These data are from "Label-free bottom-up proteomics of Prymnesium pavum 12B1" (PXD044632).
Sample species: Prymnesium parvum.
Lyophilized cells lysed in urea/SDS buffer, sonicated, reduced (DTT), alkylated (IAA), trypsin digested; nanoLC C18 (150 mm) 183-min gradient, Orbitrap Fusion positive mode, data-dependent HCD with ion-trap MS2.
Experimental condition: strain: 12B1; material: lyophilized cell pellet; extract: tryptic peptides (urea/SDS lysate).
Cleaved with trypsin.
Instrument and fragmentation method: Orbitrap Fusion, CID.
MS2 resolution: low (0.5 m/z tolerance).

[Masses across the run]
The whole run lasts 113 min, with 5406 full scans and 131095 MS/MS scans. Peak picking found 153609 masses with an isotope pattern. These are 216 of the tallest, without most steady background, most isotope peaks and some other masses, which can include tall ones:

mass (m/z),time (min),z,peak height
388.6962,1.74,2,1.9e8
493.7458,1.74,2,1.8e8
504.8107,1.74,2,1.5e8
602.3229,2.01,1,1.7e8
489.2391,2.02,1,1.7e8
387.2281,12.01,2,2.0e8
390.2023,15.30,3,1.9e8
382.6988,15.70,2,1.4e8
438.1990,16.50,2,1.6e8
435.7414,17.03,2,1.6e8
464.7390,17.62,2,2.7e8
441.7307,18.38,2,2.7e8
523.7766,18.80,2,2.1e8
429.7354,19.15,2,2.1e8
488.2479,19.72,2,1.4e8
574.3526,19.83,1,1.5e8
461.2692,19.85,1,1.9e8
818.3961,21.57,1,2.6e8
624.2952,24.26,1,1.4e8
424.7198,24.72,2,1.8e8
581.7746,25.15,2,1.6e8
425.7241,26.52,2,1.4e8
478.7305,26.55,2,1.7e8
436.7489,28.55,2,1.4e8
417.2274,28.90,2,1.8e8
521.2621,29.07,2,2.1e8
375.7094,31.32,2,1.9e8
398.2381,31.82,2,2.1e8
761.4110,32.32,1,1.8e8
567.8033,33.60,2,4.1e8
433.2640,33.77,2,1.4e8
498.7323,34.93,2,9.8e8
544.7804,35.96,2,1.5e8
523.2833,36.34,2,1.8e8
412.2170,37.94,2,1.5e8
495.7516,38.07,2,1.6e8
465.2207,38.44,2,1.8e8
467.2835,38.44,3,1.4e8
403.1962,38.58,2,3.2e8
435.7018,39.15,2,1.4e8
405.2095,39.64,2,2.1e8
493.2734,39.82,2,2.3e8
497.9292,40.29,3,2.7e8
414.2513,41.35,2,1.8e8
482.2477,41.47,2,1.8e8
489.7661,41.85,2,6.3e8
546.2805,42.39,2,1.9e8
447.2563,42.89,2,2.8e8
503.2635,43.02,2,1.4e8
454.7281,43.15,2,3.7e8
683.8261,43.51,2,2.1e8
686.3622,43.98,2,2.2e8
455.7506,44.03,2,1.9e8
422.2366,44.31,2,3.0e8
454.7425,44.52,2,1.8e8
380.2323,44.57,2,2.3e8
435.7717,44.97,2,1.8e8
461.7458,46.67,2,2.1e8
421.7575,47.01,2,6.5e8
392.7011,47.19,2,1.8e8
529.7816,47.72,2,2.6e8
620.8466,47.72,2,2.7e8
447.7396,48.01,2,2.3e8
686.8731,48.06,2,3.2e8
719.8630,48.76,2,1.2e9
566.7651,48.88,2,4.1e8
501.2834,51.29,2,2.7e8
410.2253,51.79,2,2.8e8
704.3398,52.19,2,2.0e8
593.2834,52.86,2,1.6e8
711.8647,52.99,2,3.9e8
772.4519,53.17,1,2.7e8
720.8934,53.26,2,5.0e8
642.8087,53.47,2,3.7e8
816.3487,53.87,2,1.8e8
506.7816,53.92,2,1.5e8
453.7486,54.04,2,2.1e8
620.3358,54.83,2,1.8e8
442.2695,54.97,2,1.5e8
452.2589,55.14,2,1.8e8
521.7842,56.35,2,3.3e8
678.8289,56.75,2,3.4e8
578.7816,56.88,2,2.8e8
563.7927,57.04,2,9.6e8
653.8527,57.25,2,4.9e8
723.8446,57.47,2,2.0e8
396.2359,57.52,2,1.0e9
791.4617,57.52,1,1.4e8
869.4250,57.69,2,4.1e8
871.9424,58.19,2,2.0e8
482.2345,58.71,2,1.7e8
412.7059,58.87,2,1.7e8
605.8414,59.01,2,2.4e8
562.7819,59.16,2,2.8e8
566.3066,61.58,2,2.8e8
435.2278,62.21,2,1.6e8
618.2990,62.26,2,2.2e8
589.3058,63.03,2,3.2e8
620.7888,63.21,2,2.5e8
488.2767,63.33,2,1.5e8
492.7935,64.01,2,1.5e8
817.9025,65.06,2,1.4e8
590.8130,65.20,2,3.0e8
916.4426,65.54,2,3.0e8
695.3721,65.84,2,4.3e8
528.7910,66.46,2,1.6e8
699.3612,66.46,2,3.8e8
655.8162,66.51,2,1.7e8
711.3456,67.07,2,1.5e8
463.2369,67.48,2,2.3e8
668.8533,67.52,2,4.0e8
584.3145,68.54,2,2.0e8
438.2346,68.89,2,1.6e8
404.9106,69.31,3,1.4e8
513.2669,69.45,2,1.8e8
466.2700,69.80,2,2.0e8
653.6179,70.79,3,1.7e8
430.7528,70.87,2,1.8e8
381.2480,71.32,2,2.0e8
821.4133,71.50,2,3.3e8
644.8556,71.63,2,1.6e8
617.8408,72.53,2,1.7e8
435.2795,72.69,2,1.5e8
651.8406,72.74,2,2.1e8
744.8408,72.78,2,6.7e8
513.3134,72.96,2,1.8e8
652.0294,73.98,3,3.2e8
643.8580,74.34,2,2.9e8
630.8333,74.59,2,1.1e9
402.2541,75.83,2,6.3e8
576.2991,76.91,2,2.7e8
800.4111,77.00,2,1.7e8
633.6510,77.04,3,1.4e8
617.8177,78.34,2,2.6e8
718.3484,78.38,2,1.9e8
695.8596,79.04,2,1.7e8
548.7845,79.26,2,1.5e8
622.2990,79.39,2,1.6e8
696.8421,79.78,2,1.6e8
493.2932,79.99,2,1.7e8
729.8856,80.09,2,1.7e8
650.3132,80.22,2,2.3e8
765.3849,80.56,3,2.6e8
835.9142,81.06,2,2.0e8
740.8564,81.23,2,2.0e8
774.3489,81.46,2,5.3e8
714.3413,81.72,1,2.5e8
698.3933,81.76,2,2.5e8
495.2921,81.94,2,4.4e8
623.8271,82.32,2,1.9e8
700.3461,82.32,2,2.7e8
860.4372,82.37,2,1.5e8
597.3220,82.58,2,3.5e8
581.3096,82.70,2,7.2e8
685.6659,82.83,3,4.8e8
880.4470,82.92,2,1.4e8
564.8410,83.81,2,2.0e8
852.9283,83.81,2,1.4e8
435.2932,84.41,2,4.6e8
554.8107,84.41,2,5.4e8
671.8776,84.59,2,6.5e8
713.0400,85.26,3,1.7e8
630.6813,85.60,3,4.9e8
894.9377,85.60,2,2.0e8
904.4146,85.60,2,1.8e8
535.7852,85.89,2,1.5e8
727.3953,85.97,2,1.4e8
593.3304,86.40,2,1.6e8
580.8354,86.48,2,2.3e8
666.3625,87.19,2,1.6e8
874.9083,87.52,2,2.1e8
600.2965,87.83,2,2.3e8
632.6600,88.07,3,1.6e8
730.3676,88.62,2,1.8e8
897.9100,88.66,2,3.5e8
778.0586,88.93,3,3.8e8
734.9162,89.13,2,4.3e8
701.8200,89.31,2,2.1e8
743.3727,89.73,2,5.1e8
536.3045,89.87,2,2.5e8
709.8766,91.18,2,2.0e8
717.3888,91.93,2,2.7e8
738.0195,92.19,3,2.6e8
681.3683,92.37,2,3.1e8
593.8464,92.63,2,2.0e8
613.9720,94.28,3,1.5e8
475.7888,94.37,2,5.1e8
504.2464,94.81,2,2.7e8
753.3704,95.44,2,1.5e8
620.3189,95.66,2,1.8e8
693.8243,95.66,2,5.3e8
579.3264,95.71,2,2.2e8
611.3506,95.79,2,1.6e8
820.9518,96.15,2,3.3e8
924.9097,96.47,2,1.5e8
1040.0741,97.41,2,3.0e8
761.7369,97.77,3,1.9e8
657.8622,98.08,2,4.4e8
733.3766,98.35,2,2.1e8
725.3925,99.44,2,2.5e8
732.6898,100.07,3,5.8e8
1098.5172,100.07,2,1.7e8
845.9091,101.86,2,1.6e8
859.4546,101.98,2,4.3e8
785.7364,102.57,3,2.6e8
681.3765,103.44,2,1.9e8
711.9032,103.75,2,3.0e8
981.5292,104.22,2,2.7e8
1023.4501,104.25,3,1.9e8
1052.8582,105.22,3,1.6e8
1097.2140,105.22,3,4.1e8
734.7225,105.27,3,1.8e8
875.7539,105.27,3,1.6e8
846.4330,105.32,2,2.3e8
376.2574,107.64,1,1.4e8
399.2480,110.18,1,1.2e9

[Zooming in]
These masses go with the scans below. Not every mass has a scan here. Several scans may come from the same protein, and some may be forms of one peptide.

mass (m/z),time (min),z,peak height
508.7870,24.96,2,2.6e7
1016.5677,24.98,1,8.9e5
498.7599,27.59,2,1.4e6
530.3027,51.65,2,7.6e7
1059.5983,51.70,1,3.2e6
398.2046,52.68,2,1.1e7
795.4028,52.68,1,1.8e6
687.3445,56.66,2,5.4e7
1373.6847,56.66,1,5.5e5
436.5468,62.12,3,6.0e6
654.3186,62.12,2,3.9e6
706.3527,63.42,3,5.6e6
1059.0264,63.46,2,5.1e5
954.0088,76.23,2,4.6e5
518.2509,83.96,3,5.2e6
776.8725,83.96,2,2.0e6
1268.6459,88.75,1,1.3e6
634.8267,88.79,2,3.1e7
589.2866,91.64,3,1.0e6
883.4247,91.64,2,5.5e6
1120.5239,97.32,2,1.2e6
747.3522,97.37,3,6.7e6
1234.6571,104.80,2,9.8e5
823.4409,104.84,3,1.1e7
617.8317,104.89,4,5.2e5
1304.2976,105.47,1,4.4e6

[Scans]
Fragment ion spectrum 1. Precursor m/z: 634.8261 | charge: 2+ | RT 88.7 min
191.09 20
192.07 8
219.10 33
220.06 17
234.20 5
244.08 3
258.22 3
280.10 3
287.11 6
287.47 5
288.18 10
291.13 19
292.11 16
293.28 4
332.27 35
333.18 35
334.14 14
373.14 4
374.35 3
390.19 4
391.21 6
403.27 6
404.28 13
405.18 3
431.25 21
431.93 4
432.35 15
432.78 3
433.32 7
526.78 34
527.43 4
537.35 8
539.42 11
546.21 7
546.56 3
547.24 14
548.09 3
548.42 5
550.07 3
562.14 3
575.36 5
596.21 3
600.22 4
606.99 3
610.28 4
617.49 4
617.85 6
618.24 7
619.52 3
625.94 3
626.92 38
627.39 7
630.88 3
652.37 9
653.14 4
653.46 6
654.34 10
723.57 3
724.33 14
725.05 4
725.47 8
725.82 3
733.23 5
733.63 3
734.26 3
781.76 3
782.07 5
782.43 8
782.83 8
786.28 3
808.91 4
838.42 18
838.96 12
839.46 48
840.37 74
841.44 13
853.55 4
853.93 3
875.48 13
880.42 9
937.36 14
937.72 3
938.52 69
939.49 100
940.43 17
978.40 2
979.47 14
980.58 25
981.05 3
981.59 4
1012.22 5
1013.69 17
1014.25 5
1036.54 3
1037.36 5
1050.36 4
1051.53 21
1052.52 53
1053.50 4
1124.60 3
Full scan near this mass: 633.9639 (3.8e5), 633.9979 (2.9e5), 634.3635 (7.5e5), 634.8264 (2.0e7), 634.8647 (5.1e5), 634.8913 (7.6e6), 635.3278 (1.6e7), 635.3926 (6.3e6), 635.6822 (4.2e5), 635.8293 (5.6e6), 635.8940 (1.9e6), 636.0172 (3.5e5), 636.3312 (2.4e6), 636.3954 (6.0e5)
Assignment: AFIVDADFVGSK
Match probability: 90%
Protein: 60S acidic ribosomal protein P0 (AB1Y20_015062, A0AB34JZA0)
Peak identities:
* 332.27 = b3
* 219.10 = b2
* 431.25 = b4
* 191.09 = a2
* 291.13 = y3
* 838.42 = y8
* 937.36 = y9
* 652.37 = y6
* 537.35 = y5
* 546.21 = b5
* 403.27 = a4
* 234.20 = y2
* 390.19 = y4
* 978.40 = b9

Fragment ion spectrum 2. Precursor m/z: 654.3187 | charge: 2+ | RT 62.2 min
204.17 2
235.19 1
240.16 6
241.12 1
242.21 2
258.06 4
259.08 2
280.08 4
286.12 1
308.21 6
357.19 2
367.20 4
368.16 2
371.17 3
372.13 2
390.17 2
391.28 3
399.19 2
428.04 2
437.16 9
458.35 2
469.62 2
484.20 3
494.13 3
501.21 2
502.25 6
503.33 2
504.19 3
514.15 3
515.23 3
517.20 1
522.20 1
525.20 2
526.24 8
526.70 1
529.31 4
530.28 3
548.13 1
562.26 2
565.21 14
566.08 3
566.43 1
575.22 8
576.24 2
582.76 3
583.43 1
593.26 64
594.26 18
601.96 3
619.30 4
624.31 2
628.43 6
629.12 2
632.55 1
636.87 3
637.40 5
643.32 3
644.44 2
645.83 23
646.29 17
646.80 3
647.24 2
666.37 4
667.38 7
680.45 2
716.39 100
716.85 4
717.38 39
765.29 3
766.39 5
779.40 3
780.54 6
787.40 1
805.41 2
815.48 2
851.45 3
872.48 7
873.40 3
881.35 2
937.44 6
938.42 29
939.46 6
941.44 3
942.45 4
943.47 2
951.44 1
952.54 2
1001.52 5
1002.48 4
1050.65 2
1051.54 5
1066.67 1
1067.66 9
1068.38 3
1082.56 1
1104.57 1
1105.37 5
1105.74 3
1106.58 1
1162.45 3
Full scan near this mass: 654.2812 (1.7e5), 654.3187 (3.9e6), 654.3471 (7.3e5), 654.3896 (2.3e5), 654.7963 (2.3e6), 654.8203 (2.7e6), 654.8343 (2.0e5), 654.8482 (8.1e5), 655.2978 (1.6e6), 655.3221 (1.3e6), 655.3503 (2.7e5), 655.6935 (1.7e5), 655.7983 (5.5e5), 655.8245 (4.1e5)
Assignment: GSILGDHNFYGK
Match probability: 90%
Protein: methylmalonate-semialdehyde dehydrogenase (CoA acylating) (AB1Y20_006034, A0AB34J4L3)
Peak identities:
* 646.29 = p-NH3^2+
* 937.44 = y8
* 240.16 = b3-H2O
* 628.43 = y5
* 258.06 = b3
* 367.20 = y3
* 941.44 = b9
* 765.29 = y6
* 371.17 = b4
* 514.15 = y4
* 204.17 = y2

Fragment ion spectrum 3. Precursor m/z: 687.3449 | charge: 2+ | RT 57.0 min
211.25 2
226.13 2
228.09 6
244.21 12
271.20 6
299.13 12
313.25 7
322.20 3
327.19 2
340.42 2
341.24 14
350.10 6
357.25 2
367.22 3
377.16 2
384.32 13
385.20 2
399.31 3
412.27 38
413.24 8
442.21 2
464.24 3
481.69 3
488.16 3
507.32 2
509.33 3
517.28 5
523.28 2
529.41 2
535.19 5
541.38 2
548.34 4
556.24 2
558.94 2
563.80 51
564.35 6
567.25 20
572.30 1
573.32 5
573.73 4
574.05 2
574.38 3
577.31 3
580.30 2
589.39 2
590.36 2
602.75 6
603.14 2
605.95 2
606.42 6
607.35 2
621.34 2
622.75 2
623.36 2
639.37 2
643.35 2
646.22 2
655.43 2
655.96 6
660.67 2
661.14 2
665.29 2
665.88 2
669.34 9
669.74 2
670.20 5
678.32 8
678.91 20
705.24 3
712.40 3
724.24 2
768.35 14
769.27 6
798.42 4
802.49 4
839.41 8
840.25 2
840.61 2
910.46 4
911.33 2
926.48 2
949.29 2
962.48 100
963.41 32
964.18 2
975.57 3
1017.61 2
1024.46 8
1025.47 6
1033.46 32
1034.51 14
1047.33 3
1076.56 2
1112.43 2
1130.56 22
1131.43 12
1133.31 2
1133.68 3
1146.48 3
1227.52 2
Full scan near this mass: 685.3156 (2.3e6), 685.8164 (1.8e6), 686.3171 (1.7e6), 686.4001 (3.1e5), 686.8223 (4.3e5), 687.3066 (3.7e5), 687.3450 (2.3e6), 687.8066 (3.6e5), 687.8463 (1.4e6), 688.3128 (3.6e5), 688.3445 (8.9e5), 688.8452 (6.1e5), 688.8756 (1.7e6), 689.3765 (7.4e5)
Assignment: AGVIAPC(cam)SC(cam)TIPK
Match probability: 99%
Protein: 60S acidic ribosomal protein P0 (AB1Y20_015062, A0AB34JZA0)
Peak identities:
* 962.48 = y8
* 412.27 = b5
* 1033.46 = y9
* 963.41 = y8 isotope
* 1130.56 = b11
* 341.24 = b4
* 1034.51 = y9 isotope
* 384.32 = a5
* 244.21 = y2
* 1131.43 = b11 isotope
* 669.34 = b7
* 678.32 = p-H2O^2+
* 413.24 = b5 isotope
* 313.25 = a4
* 228.09 = b3
* 517.28 = y9^2+
* 509.33 = b6
* 1017.61 = b10
* 226.13 = y2-H2O
* 357.25 = y3

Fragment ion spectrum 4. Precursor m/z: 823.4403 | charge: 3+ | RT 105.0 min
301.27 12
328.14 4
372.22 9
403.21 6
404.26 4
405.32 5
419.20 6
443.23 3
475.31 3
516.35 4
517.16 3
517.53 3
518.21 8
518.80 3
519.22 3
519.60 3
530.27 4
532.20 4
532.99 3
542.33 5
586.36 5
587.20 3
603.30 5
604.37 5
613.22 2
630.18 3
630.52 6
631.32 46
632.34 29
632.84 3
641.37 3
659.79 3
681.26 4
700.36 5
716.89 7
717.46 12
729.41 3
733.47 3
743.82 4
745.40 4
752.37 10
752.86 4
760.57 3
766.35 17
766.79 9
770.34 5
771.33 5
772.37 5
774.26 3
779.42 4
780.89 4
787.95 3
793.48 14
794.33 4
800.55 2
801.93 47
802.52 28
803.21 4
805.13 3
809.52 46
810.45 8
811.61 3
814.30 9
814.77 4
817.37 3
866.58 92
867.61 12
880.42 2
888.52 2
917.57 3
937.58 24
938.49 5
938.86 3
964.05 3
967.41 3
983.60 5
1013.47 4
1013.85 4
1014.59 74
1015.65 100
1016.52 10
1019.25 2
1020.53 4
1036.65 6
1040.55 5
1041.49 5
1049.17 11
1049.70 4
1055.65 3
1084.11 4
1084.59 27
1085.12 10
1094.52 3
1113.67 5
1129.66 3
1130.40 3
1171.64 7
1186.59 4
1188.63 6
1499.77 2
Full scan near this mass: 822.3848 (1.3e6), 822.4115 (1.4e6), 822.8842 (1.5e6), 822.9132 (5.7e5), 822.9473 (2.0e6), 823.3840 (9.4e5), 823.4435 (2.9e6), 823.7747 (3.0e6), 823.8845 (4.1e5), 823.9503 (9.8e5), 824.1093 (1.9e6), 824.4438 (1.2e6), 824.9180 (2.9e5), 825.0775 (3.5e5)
Assignment: VKDFLDNPDAFVAVAGPAVVAAPGK
Match probability: 99%
Protein: 60S acidic ribosomal protein P0 (AB1Y20_015062, A0AB34JZA0)
Peak identities:
* 866.58 = y10
* 801.93 = b15^2+
* 809.52 = y9
* 1084.59 = b22^2+
* 937.58 = y11
* 766.35 = b14^2+
* 867.61 = y10 isotope
* 301.27 = y3
* 1049.17 = b21^2+
* 372.22 = y4
* 810.45 = y9 isotope
* 716.89 = b13^2+
* 1036.65 = y12
* 603.30 = b5
* 586.36 = b5-NH3
* 700.36 = b6-H2O
* 542.33 = y6
* 938.49 = y11 isotope
* 641.37 = y7
* 964.05 = b19^2+
* 518.80 = y12^2+
* 443.23 = y5

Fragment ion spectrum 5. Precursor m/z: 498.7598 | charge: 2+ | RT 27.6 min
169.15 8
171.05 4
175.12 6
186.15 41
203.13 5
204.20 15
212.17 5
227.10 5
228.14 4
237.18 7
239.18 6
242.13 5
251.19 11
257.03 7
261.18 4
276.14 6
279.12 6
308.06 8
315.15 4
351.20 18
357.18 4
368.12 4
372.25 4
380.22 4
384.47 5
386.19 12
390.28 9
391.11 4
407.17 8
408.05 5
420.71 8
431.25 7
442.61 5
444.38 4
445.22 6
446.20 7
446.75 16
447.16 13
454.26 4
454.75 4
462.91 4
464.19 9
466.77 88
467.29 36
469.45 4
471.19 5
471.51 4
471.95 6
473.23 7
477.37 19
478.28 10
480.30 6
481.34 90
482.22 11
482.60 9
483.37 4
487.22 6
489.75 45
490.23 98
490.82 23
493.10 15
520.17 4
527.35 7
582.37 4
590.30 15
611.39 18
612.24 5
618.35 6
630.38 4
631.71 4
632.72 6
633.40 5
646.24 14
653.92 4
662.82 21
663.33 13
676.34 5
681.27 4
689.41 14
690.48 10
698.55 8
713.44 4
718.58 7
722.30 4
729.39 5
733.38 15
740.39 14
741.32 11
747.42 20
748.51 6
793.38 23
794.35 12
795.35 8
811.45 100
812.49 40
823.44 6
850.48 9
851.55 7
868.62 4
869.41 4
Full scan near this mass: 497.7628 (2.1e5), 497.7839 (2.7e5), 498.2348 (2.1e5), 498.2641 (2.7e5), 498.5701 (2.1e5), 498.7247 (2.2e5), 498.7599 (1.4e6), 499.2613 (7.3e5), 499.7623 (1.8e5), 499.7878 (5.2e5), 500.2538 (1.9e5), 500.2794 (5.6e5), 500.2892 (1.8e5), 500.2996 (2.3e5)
Assignment: GKAEM(ox)IFGK
Match probability: 99%
Protein: 60S acidic ribosomal protein P0 (AB1Y20_015062, A0AB34JZA0)
Peak identities:
* 811.45 = y7
* 489.75 = p-H2O^2+
* 186.15 = b2
* 812.49 = y7 isotope
* 793.38 = b7
* 611.39 = y5
* 351.20 = y3
* 204.20 = y2
* 740.39 = y6
* 646.24 = b6
* 386.19 = b4
* 464.19 = y4
* 850.48 = b8
* 169.15 = b2-NH3
* 239.18 = b3-H2O
* 612.24 = y5 isotope

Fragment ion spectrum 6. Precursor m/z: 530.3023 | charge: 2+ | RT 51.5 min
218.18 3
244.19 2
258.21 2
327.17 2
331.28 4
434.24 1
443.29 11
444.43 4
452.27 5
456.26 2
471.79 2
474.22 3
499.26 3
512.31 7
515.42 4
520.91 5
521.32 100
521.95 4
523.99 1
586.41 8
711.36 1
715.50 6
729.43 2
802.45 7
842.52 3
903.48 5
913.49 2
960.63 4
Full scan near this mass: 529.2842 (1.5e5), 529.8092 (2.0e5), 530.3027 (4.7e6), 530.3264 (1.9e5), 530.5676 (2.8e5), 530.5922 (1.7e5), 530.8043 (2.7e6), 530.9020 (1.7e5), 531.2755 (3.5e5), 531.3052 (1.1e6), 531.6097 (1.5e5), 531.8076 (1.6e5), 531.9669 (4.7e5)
Assignment: VGTSEAALLAK
Match probability: 99%
Protein: 60S acidic ribosomal protein P0 (AB1Y20_015062, A0AB34JZA0)
Peak identities:
* 521.32 = p-H2O^2+
* 443.29 = y9-H2O^2+
* 586.41 = y6
* 802.45 = y8
* 715.50 = y7
* 903.48 = y9
* 452.27 = y9^2+
* 331.28 = y3
* 960.63 = y10
* 515.42 = y5
* 218.18 = y2
* 474.22 = b5
* 842.52 = b9
* 729.43 = b8
* 456.26 = b5-H2O
* 258.21 = b3
* 327.17 = b4-H2O
* 913.49 = b10

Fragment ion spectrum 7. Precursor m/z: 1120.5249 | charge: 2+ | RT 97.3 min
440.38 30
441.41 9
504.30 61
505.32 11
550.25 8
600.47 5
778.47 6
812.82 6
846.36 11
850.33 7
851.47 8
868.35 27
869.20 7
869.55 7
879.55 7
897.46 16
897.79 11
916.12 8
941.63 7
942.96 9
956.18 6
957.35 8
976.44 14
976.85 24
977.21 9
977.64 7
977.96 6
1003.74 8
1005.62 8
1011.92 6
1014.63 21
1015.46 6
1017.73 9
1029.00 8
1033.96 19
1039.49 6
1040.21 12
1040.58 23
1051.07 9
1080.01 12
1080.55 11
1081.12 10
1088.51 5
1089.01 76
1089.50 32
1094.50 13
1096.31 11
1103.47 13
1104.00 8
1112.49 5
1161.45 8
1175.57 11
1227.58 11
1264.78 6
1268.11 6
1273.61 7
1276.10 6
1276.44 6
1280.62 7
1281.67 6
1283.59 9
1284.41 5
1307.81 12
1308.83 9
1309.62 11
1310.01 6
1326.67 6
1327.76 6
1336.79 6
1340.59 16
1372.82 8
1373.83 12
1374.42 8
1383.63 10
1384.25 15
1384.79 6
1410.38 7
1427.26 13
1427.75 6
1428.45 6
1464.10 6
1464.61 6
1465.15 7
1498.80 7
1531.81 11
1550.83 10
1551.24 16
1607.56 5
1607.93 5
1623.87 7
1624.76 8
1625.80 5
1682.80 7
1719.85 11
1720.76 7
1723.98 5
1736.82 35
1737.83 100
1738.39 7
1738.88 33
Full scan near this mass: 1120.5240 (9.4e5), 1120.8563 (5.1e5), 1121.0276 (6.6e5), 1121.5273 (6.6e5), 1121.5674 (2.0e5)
Assignment: NLTDDGDHPEWETIIPIM(ox)K
Match probability: 90%
Protein: 60S acidic ribosomal protein P0 (AB1Y20_015062, A0AB34JZA0)
Peak identities:
* 504.30 = y4
* 1736.82 = b15
* 868.35 = b8
* 1094.50 = b10
* 1719.85 = b15-NH3
* 505.32 = y4 isotope
* 1372.82 = y11
* 1624.76 = y13
* 851.47 = b8-NH3
* 1623.87 = b14
* 1720.76 = b15-NH3 isotope
* 869.20 = b8 isotope
* 850.33 = b8-H2O
* 1280.62 = b11
* 1281.67 = b11 isotope
* 1625.80 = y13 isotope
* 1607.93 = y13-NH3
* 600.47 = y5-NH3

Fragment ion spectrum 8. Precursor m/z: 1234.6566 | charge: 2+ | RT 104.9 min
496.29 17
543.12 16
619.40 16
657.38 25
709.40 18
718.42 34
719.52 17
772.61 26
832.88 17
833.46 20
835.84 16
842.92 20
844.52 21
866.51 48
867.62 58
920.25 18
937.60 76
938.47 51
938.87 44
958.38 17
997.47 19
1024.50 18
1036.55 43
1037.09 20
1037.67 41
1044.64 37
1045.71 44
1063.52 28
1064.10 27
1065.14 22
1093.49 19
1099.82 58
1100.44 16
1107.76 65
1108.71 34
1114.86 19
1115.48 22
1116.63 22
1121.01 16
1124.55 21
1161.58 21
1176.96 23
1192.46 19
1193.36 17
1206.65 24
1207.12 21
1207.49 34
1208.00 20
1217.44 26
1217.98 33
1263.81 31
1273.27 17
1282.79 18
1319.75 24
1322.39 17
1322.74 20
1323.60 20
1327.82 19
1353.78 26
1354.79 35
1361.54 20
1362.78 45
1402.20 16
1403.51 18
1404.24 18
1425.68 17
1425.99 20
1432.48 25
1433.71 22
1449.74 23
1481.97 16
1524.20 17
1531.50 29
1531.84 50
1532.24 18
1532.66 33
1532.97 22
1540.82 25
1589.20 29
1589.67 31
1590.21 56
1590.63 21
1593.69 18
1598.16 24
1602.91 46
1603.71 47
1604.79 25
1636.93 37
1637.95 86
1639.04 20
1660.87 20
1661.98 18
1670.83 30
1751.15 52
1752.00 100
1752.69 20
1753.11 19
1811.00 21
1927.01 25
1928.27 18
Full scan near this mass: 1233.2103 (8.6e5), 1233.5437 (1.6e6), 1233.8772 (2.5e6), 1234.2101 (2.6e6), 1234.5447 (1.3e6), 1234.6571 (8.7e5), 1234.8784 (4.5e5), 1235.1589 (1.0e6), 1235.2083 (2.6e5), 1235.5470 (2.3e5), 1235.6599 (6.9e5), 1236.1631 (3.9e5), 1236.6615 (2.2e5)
Same neutral mass as scan 4, in a different charge state and at about the same time. Shared peaks include that scan's y10, y11 and y12.
Assignment: VKDFLDNPDAFVAVAGPAVVAAPGK
Match probability: 99%
Protein: 60S acidic ribosomal protein P0 (AB1Y20_015062, A0AB34JZA0)
Peak identities:
* 937.60 = y11
* 1107.76 = y13
* 1751.15 = y19
* 938.47 = y11 isotope
* 1531.84 = b14
* 866.51 = y10
* 1602.91 = b15
* 1036.55 = y12
* 1636.93 = y18
* 1044.64 = b9
* 1108.71 = y13 isotope
* 718.42 = b6
* 1353.78 = y15
* 1927.01 = b19
* 1206.65 = y14
* 1115.48 = b10
* 1811.00 = b18-NH3
* 719.52 = b6 isotope

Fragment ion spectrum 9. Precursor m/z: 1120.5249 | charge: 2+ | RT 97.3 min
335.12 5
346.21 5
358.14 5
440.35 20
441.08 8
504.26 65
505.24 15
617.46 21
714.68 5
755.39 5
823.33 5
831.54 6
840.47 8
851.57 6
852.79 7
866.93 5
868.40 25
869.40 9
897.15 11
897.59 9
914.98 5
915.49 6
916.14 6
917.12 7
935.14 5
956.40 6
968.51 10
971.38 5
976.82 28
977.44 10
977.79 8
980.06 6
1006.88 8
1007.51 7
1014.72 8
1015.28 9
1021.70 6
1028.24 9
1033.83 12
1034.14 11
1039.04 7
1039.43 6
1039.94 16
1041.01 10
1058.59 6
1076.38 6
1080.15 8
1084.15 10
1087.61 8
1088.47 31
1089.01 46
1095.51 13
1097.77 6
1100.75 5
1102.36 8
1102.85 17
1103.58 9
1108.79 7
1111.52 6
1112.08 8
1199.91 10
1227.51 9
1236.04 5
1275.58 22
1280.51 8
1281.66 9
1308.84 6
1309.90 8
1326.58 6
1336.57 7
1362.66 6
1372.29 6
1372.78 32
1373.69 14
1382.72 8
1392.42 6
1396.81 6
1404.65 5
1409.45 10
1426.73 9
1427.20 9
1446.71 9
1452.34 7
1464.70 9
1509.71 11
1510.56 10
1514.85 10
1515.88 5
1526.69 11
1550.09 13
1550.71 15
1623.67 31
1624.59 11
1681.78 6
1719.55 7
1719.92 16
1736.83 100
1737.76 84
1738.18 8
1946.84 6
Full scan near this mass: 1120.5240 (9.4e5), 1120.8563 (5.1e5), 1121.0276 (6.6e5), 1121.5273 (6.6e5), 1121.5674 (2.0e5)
The same precursor as scan 7 and at about the same time. Shared peaks include scan 7's b8, b11, b14, b15, y4 and y11.
Assignment: NLTDDGDHPEWETIIPIM(ox)K
Match probability: 99%
Protein: 60S acidic ribosomal protein P0 (AB1Y20_015062, A0AB34JZA0)
Peak identities:
* 1736.83 = b15
* 1737.76 = b15 isotope
* 504.26 = y4
* 1372.78 = y11
* 1623.67 = b14
* 868.40 = b8
* 1275.58 = y10
* 617.46 = y5
* 505.24 = y4 isotope
* 1373.69 = y11 isotope
* 1509.71 = y12
* 1409.45 = b12
* 869.40 = b8 isotope
* 1280.51 = b11
* 1006.88 = y17^2+
* 840.47 = a8
* 1392.42 = b12-NH3
* 1946.84 = b17
* 956.40 = y16^2+
* 831.54 = y7
* 1681.78 = y14
* 1076.38 = b10-H2O
* 1111.52 = p-H2O^2+
* 755.39 = y12^2+

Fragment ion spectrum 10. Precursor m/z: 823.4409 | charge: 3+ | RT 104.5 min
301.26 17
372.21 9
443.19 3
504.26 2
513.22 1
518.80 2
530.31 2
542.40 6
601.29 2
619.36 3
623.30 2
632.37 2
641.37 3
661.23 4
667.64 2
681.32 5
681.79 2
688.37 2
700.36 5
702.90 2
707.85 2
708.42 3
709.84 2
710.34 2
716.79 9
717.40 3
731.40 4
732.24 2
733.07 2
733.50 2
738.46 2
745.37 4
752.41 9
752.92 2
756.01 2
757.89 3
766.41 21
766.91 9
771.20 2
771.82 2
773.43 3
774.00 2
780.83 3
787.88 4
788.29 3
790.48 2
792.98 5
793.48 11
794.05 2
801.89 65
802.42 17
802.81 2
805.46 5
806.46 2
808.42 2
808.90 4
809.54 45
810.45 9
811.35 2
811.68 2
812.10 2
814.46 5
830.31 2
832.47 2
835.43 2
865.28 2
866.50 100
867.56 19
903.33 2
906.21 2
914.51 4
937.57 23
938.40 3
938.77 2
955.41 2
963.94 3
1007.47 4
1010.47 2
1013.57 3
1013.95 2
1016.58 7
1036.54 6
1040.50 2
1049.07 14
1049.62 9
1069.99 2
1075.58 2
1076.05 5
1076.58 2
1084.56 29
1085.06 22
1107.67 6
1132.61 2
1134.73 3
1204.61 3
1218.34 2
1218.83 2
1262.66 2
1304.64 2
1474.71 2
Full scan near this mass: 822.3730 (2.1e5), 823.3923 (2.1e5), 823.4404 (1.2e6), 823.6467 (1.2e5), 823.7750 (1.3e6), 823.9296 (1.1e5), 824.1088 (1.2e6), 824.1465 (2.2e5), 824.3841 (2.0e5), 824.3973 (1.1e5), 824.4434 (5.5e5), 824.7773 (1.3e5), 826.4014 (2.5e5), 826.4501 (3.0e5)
The same precursor as scan 4. Recurring here: that scan's y5, y6, y7, y9, y10, y11, y12 and y12^2+.
Assignment: VKDFLDNPDAFVAVAGPAVVAAPGK
Match probability: 99%
Protein: 60S acidic ribosomal protein P0 (AB1Y20_015062, A0AB34JZA0)
Peak identities:
* 866.50 = y10
* 801.89 = b15^2+
* 809.54 = y9
* 1084.56 = b22^2+
* 937.57 = y11
* 766.41 = b14^2+
* 867.56 = y10 isotope
* 301.26 = y3
* 1049.07 = b21^2+
* 810.45 = y9 isotope
* 716.79 = b13^2+
* 372.21 = y4
* 1107.67 = y13
* 542.40 = y6
* 1036.54 = y12
* 814.46 = b7-H2O
* 792.98 = b15-H2O^2+
* 700.36 = b6-H2O
* 681.32 = b12^2+
* 914.51 = b18^2+
* 938.40 = y11 isotope
* 963.94 = b19^2+
* 1013.57 = b20^2+
* 443.19 = y5
* 641.37 = y7
* 518.80 = y12^2+

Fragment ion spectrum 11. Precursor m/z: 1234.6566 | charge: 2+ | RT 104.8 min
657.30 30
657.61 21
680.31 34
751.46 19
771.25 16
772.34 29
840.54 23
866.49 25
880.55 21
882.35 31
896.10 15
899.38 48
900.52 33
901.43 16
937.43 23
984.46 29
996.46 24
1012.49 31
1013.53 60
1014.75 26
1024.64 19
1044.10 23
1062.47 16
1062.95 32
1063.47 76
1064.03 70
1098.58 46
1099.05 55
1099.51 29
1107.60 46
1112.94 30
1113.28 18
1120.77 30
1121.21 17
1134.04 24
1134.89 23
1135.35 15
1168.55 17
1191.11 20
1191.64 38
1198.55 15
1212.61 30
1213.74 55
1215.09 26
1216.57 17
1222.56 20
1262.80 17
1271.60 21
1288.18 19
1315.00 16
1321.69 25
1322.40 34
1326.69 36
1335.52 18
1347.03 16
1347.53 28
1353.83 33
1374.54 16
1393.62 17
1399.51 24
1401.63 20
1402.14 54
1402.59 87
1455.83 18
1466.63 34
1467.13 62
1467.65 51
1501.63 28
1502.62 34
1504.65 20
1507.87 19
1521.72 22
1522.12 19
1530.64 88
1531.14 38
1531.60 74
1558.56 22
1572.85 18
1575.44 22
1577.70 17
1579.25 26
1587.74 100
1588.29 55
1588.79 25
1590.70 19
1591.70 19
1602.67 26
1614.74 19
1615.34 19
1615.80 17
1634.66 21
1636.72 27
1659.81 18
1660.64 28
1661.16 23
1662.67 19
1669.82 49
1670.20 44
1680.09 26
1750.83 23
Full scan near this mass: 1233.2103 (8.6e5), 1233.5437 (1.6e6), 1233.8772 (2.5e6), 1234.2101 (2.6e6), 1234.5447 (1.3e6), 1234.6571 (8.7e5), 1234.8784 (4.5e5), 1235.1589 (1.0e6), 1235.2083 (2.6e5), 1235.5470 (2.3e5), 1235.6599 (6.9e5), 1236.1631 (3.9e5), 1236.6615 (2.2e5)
Same precursor as scan 8 and at about the same time. The peaks in common include scan 8's b15, y10, y11, y13, y15, y18 and y19.
Assignment: VKDFLDNPDAFVAVAGPAVVAAPGK
Match probability: 90%
Protein: 60S acidic ribosomal protein P0 (AB1Y20_015062, A0AB34JZA0)
Peak identities:
* 1063.47 = y22^2+
* 1107.60 = y13
* 1098.58 = b10-NH3
* 1353.83 = y15
* 1636.72 = y18
* 1602.67 = b15
* 866.49 = y10
* 1750.83 = y19
* 937.43 = y11
* 1659.81 = b16
* 1121.21 = y23^2+
* 1262.80 = b11

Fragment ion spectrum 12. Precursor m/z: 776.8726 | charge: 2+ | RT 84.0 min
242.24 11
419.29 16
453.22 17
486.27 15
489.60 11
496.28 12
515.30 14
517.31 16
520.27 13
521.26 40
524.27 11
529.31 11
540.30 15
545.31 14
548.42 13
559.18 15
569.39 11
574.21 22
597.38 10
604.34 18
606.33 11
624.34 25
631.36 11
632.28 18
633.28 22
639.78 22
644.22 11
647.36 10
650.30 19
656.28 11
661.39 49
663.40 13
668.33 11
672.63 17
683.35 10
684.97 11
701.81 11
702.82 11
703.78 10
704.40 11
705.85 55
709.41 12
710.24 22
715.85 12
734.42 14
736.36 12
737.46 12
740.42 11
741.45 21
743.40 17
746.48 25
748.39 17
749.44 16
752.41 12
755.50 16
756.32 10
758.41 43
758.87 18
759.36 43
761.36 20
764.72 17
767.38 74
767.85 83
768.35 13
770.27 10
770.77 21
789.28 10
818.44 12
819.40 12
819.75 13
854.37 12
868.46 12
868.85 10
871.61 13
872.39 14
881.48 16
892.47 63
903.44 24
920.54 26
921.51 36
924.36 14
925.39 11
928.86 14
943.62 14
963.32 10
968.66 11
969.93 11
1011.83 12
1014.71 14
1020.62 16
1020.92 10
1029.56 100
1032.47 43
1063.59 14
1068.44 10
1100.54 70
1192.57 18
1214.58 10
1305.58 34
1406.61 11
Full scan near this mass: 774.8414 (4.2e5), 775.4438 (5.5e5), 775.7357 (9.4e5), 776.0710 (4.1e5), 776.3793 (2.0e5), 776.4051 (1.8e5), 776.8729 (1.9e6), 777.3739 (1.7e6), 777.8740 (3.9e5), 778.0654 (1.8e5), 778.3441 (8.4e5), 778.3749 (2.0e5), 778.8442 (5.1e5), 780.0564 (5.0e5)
Assignment: AAYFAHLEEC(cam)LTK
Match probability: 99%
Protein: 60S acidic ribosomal protein P0 (AB1Y20_015062, A0AB34JZA0)
Peak identities:
* 1029.56 = y8
* 767.85 = p-H2O^2+
* 1100.54 = y9
* 892.47 = y7
* 705.85 = y11^2+
* 661.39 = b6
* 1032.47 = b9
* 521.26 = y4
* 1305.58 = b11
* 624.34 = y10^2+
* 903.44 = b8
* 633.28 = y5-NH3 or a6
* 741.45 = y12^2+
* 761.36 = y6-H2O
* 650.30 = y5
* 632.28 = y5-H2O
* 1192.57 = b10
* 453.22 = b4
* 515.30 = y8^2+
* 496.28 = a5
* 524.27 = b5
* 1406.61 = b12

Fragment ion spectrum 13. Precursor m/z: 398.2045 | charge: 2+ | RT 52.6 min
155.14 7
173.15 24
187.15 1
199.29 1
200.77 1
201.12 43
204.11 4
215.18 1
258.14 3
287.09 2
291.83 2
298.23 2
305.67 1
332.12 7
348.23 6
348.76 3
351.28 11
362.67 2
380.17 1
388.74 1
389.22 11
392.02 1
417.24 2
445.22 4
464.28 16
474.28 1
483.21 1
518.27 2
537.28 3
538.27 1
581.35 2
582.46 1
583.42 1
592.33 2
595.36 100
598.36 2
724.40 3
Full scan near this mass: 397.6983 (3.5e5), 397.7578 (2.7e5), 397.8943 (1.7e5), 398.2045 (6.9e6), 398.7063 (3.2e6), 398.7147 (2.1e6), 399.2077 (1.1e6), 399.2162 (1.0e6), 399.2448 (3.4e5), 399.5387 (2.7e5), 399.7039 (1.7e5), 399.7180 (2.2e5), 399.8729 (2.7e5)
Compared with scan 5, the neutral mass is about 201.11 Da lighter. Shared peaks include scan 5's y2, y3 and y4. Shifted by that mass: that scan's b6 to 445.22 (b4 here), b7 to 592.33 (b5 here).
Assignment: AEMIFGK
Match probability: 99%
Protein: 60S acidic ribosomal protein P0 (AB1Y20_015062, A0AB34JZA0)
Peak identities:
* 595.36 = y5
* 201.12 = b2
* 173.15 = a2
* 464.28 = y4
* 389.22 = p-H2O^2+
* 351.28 = y3
* 332.12 = b3
* 445.22 = b4
* 204.11 = y2
* 724.40 = y6
* 298.23 = y5^2+
* 592.33 = b5

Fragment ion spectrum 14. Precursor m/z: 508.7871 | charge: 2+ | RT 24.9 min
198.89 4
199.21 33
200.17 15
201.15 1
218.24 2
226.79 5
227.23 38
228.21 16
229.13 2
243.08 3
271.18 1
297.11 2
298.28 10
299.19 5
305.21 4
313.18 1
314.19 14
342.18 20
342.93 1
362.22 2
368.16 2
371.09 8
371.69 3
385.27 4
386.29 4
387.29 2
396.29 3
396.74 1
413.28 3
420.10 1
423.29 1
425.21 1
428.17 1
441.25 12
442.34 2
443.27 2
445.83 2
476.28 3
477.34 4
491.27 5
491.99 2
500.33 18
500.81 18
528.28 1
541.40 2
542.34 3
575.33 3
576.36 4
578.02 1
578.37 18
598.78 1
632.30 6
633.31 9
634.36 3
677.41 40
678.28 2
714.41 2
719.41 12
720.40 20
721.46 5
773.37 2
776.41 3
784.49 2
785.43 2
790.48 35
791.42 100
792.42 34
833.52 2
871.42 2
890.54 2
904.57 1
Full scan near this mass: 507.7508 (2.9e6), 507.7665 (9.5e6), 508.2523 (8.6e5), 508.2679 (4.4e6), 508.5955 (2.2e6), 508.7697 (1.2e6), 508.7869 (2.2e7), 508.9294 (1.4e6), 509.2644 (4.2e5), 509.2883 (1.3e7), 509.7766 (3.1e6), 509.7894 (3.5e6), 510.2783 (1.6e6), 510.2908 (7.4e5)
Assignment: LIASGVNSGAK
Match probability: 99%
Protein: methylmalonate-semialdehyde dehydrogenase (CoA acylating) (AB1Y20_006034, A0AB34J4L3)
Peak identities:
* 227.23 = b2
* 790.48 = y9
* 199.21 = a2
* 719.41 = y8
* 298.28 = b3
* 632.30 = y7
* 385.27 = b4
* 575.33 = y6
* 476.28 = y5
* 442.34 = b5
* 362.22 = y4

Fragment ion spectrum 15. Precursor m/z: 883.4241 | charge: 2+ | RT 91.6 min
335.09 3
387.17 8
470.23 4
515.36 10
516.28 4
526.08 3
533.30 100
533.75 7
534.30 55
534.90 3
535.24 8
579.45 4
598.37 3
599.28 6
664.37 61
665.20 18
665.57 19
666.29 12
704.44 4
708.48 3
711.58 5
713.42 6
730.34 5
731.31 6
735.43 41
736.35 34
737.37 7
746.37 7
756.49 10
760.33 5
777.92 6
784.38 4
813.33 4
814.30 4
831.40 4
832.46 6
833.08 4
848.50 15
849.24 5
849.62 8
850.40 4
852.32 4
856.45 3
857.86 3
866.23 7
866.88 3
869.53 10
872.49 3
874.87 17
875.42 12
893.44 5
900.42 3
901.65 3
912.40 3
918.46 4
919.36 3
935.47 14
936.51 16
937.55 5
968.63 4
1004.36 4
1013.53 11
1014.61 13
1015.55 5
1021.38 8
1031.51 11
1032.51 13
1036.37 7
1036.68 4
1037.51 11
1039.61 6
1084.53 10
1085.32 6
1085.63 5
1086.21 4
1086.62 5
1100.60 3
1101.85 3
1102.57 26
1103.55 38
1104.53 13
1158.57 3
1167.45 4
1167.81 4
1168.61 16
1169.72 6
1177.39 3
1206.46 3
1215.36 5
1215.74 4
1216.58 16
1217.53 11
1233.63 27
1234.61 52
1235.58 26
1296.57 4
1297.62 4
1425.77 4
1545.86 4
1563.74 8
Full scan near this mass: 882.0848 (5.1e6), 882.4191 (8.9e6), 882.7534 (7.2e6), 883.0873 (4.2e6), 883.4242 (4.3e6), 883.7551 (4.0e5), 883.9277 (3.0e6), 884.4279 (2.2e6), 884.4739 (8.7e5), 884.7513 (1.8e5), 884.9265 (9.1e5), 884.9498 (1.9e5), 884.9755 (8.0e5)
Assignment: LVEQEMTSLAMPTMGK
Match probability: 99%
Protein: methylmalonate-semialdehyde dehydrogenase (CoA acylating) (AB1Y20_006034, A0AB34J4L3)
Peak identities:
* 533.30 = y5
* 664.37 = y6
* 735.43 = y7
* 1233.63 = b11
* 1102.57 = b10
* 665.20 = y6 isotope
* 1216.58 = b11-NH3
* 848.50 = y8
* 935.47 = y9
* 1013.53 = b9-H2O
* 1031.51 = b9
* 1217.53 = b11-NH3 isotope
* 515.36 = y5-H2O
* 1084.53 = b10-H2O
* 599.28 = b5
* 713.42 = b6-NH3
* 730.34 = b6
* 813.33 = b7-H2O
* 1036.68 = y10
* 1296.57 = y12
* 470.23 = b4
* 900.42 = b8-H2O

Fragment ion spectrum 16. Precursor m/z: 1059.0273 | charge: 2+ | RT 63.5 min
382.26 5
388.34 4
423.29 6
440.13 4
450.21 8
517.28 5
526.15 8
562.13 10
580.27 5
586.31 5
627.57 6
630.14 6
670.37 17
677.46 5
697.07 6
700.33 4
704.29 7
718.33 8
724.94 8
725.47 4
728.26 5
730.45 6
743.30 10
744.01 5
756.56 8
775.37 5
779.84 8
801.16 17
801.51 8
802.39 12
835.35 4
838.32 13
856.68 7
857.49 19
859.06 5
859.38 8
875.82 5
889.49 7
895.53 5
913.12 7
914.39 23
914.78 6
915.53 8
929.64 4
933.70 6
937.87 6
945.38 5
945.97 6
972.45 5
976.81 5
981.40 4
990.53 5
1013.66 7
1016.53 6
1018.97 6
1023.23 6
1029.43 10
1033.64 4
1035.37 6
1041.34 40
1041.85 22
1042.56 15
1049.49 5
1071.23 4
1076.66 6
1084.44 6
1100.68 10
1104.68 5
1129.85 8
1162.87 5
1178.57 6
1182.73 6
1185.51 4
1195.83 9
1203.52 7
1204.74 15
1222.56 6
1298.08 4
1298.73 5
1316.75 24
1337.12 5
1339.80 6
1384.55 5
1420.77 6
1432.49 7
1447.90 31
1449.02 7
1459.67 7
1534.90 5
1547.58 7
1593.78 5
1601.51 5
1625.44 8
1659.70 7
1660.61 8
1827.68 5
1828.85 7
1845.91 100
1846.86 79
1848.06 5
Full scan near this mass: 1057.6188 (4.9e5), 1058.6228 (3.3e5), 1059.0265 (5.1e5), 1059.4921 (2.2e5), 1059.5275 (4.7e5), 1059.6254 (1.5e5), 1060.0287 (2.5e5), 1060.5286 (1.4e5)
Assignment: VQANLGAQNHAVIMPDADPR
Match probability: 99%
Protein: methylmalonate-semialdehyde dehydrogenase (CoA acylating) (AB1Y20_006034, A0AB34J4L3)
Peak identities:
* 1845.91 = b18
* 1846.86 = b18 isotope
* 1447.90 = b14
* 1316.75 = b13
* 914.39 = y8
* 801.16 = y7
* 670.37 = y6
* 1204.74 = y11-NH3
* 1828.85 = b18-NH3
* 1449.02 = b14 isotope
* 1013.66 = y9
* 1016.53 = b10-NH3
* 1084.44 = y10
* 1534.90 = y14
* 1104.68 = b11
* 1298.73 = b13-H2O
* 1033.64 = b10

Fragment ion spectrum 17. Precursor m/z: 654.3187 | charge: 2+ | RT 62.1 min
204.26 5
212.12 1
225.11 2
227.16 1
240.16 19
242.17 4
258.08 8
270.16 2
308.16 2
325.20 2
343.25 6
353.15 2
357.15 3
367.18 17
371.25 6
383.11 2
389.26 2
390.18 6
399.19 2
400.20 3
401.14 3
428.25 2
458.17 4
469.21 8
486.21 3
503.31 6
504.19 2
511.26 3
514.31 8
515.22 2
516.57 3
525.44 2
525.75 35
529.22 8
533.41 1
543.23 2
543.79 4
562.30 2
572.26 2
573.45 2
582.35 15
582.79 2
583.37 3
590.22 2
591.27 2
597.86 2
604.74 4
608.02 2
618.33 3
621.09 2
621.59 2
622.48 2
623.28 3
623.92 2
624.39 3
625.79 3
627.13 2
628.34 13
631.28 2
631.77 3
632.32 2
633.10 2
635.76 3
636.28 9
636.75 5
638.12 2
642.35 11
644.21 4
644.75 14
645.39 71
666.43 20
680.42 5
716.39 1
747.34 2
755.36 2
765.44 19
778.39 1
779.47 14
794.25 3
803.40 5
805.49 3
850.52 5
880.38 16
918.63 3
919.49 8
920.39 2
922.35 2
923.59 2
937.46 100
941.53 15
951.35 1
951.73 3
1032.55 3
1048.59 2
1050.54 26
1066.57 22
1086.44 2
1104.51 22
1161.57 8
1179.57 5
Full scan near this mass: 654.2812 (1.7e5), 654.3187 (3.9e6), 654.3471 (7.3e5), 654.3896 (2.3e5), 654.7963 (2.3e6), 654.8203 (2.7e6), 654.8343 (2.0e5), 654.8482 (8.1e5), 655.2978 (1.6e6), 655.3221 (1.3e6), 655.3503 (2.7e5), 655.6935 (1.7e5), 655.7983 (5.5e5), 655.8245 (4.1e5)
The same precursor as scan 2 and at about the same time. Shared peaks include that scan's b4, b9, y2, y3, y4, y5, y6 and y8.
Assignment: GSILGDHNFYGK
Match probability: 99%
Protein: methylmalonate-semialdehyde dehydrogenase (CoA acylating) (AB1Y20_006034, A0AB34J4L3)
Peak identities:
* 937.46 = y8
* 645.39 = p-H2O^2+
* 525.75 = y9^2+
* 1050.54 = y9
* 1104.51 = b10
* 765.44 = y6
* 240.16 = b3-H2O
* 367.18 = y3
* 880.38 = y7
* 941.53 = b9
* 582.35 = y10^2+
* 628.34 = y5
* 1161.57 = b11
* 514.31 = y4
* 919.49 = y8-H2O
* 258.08 = b3
* 469.21 = y8^2+
* 371.25 = b4
* 343.25 = a4
* 680.42 = b7
* 204.26 = y2
* 400.20 = a5
* 1032.55 = y9-H2O
* 543.23 = b6
* 353.15 = b4-H2O
* 515.22 = y4 isotope

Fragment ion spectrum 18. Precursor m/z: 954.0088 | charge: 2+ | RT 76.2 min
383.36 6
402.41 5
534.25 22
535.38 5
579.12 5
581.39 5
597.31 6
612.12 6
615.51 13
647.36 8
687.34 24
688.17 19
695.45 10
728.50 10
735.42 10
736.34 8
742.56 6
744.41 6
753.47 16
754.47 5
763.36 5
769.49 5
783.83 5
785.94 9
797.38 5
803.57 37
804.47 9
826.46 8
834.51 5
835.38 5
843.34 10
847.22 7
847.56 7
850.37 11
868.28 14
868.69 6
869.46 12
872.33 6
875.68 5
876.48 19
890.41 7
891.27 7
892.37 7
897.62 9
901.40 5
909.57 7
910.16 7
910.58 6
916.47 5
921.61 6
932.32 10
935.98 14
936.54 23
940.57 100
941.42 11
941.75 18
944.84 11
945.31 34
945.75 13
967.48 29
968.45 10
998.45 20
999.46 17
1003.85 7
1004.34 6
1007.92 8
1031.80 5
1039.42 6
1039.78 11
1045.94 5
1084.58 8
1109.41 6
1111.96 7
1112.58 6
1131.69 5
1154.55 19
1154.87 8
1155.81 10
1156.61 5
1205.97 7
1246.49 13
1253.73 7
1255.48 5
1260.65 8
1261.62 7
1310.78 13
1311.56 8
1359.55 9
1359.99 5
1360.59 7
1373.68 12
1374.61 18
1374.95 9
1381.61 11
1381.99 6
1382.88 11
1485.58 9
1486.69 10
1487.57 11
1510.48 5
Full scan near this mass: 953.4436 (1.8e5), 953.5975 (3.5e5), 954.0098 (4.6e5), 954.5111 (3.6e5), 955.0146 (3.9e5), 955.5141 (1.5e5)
Assignment: VGPGSQAGVDVPPVISTQAK
Match probability: 99%
Protein: methylmalonate-semialdehyde dehydrogenase (CoA acylating) (AB1Y20_006034, A0AB34J4L3)
Peak identities:
* 940.57 = y9
* 945.31 = p-H2O^2+
* 967.48 = b11
* 534.25 = y5
* 1154.55 = y11
* 753.47 = b9
* 868.28 = b10
* 1310.78 = y13
* 1373.68 = b15
* 1381.61 = y14
* 941.42 = y9 isotope
* 850.37 = b10-H2O
* 1039.78 = y10
* 843.34 = y8
* 968.45 = b11 isotope
* 735.42 = b9-H2O
* 647.36 = y6
* 826.46 = y8-NH3
* 1260.65 = b14
* 1261.62 = b14 isotope
* 1253.73 = y12
* 597.31 = b7
* 754.47 = b9 isotope
* 579.12 = b7-H2O
* 535.38 = y5 isotope

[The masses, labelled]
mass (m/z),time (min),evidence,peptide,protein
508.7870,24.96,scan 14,LIASGVNSGAK,methylmalonate-semialdehyde dehydrogenase (CoA acylating) (A0AB34J4L3)
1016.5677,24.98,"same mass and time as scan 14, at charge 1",LIASGVNSGAK,methylmalonate-semialdehyde dehydrogenase (CoA acylating) (A0AB34J4L3)
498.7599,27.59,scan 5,GKAEM(ox)IFGK,60S acidic ribosomal protein P0 (A0AB34JZA0)
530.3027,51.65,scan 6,VGTSEAALLAK,60S acidic ribosomal protein P0 (A0AB34JZA0)
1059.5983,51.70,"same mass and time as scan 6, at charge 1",VGTSEAALLAK,60S acidic ribosomal protein P0 (A0AB34JZA0)
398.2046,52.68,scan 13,AEMIFGK,60S acidic ribosomal protein P0 (A0AB34JZA0)
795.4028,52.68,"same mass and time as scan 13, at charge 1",AEMIFGK,60S acidic ribosomal protein P0 (A0AB34JZA0)
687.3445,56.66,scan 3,AGVIAPC(cam)SC(cam)TIPK,60S acidic ribosomal protein P0 (A0AB34JZA0)
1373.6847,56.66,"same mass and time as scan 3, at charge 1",AGVIAPC(cam)SC(cam)TIPK,60S acidic ribosomal protein P0 (A0AB34JZA0)
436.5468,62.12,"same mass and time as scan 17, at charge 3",GSILGDHNFYGK,methylmalonate-semialdehyde dehydrogenase (CoA acylating) (A0AB34J4L3)
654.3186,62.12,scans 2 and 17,GSILGDHNFYGK,methylmalonate-semialdehyde dehydrogenase (CoA acylating) (A0AB34J4L3)
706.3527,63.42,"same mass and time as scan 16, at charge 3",VQANLGAQNHAVIMPDADPR,methylmalonate-semialdehyde dehydrogenase (CoA acylating) (A0AB34J4L3)
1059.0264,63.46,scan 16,VQANLGAQNHAVIMPDADPR,methylmalonate-semialdehyde dehydrogenase (CoA acylating) (A0AB34J4L3)
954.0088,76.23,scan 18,VGPGSQAGVDVPPVISTQAK,methylmalonate-semialdehyde dehydrogenase (CoA acylating) (A0AB34J4L3)
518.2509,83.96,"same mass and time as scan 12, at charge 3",AAYFAHLEEC(cam)LTK,60S acidic ribosomal protein P0 (A0AB34JZA0)
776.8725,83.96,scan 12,AAYFAHLEEC(cam)LTK,60S acidic ribosomal protein P0 (A0AB34JZA0)
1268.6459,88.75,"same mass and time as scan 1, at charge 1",AFIVDADFVGSK,60S acidic ribosomal protein P0 (A0AB34JZA0)
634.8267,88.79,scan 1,AFIVDADFVGSK,60S acidic ribosomal protein P0 (A0AB34JZA0)
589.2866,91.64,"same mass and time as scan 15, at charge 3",LVEQEMTSLAMPTMGK,methylmalonate-semialdehyde dehydrogenase (CoA acylating) (A0AB34J4L3)
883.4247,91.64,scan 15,LVEQEMTSLAMPTMGK,methylmalonate-semialdehyde dehydrogenase (CoA acylating) (A0AB34J4L3)
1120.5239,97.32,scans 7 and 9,NLTDDGDHPEWETIIPIM(ox)K,60S acidic ribosomal protein P0 (A0AB34JZA0)
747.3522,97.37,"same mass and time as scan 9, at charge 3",NLTDDGDHPEWETIIPIM(ox)K,60S acidic ribosomal protein P0 (A0AB34JZA0)
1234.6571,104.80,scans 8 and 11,VKDFLDNPDAFVAVAGPAVVAAPGK,60S acidic ribosomal protein P0 (A0AB34JZA0)
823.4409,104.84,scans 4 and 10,VKDFLDNPDAFVAVAGPAVVAAPGK,60S acidic ribosomal protein P0 (A0AB34JZA0)
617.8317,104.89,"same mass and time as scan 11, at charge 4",VKDFLDNPDAFVAVAGPAVVAAPGK,60S acidic ribosomal protein P0 (A0AB34JZA0)
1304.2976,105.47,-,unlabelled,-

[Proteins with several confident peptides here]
- Scans 1, 3, 4, 5, 6, 7, 8, 9, 10, 11, 12 and 13: 8 peptides of 60S acidic ribosomal protein P0 (AB1Y20_015062, A0AB34JZA0). These scans cover residues 8-20, 24-35, 46-54, 64-82, 112-124, 166-176 and 264-288 of its 316 residues.
- Scans 2, 14, 15, 16, 17 and 18: 5 peptides of methylmalonate-semialdehyde dehydrogenase (CoA acylating) (AB1Y20_006034, A0AB34J4L3). These scans cover residues 279-298, 344-363, 369-379, 488-499 and 517-532 of its 532 residues.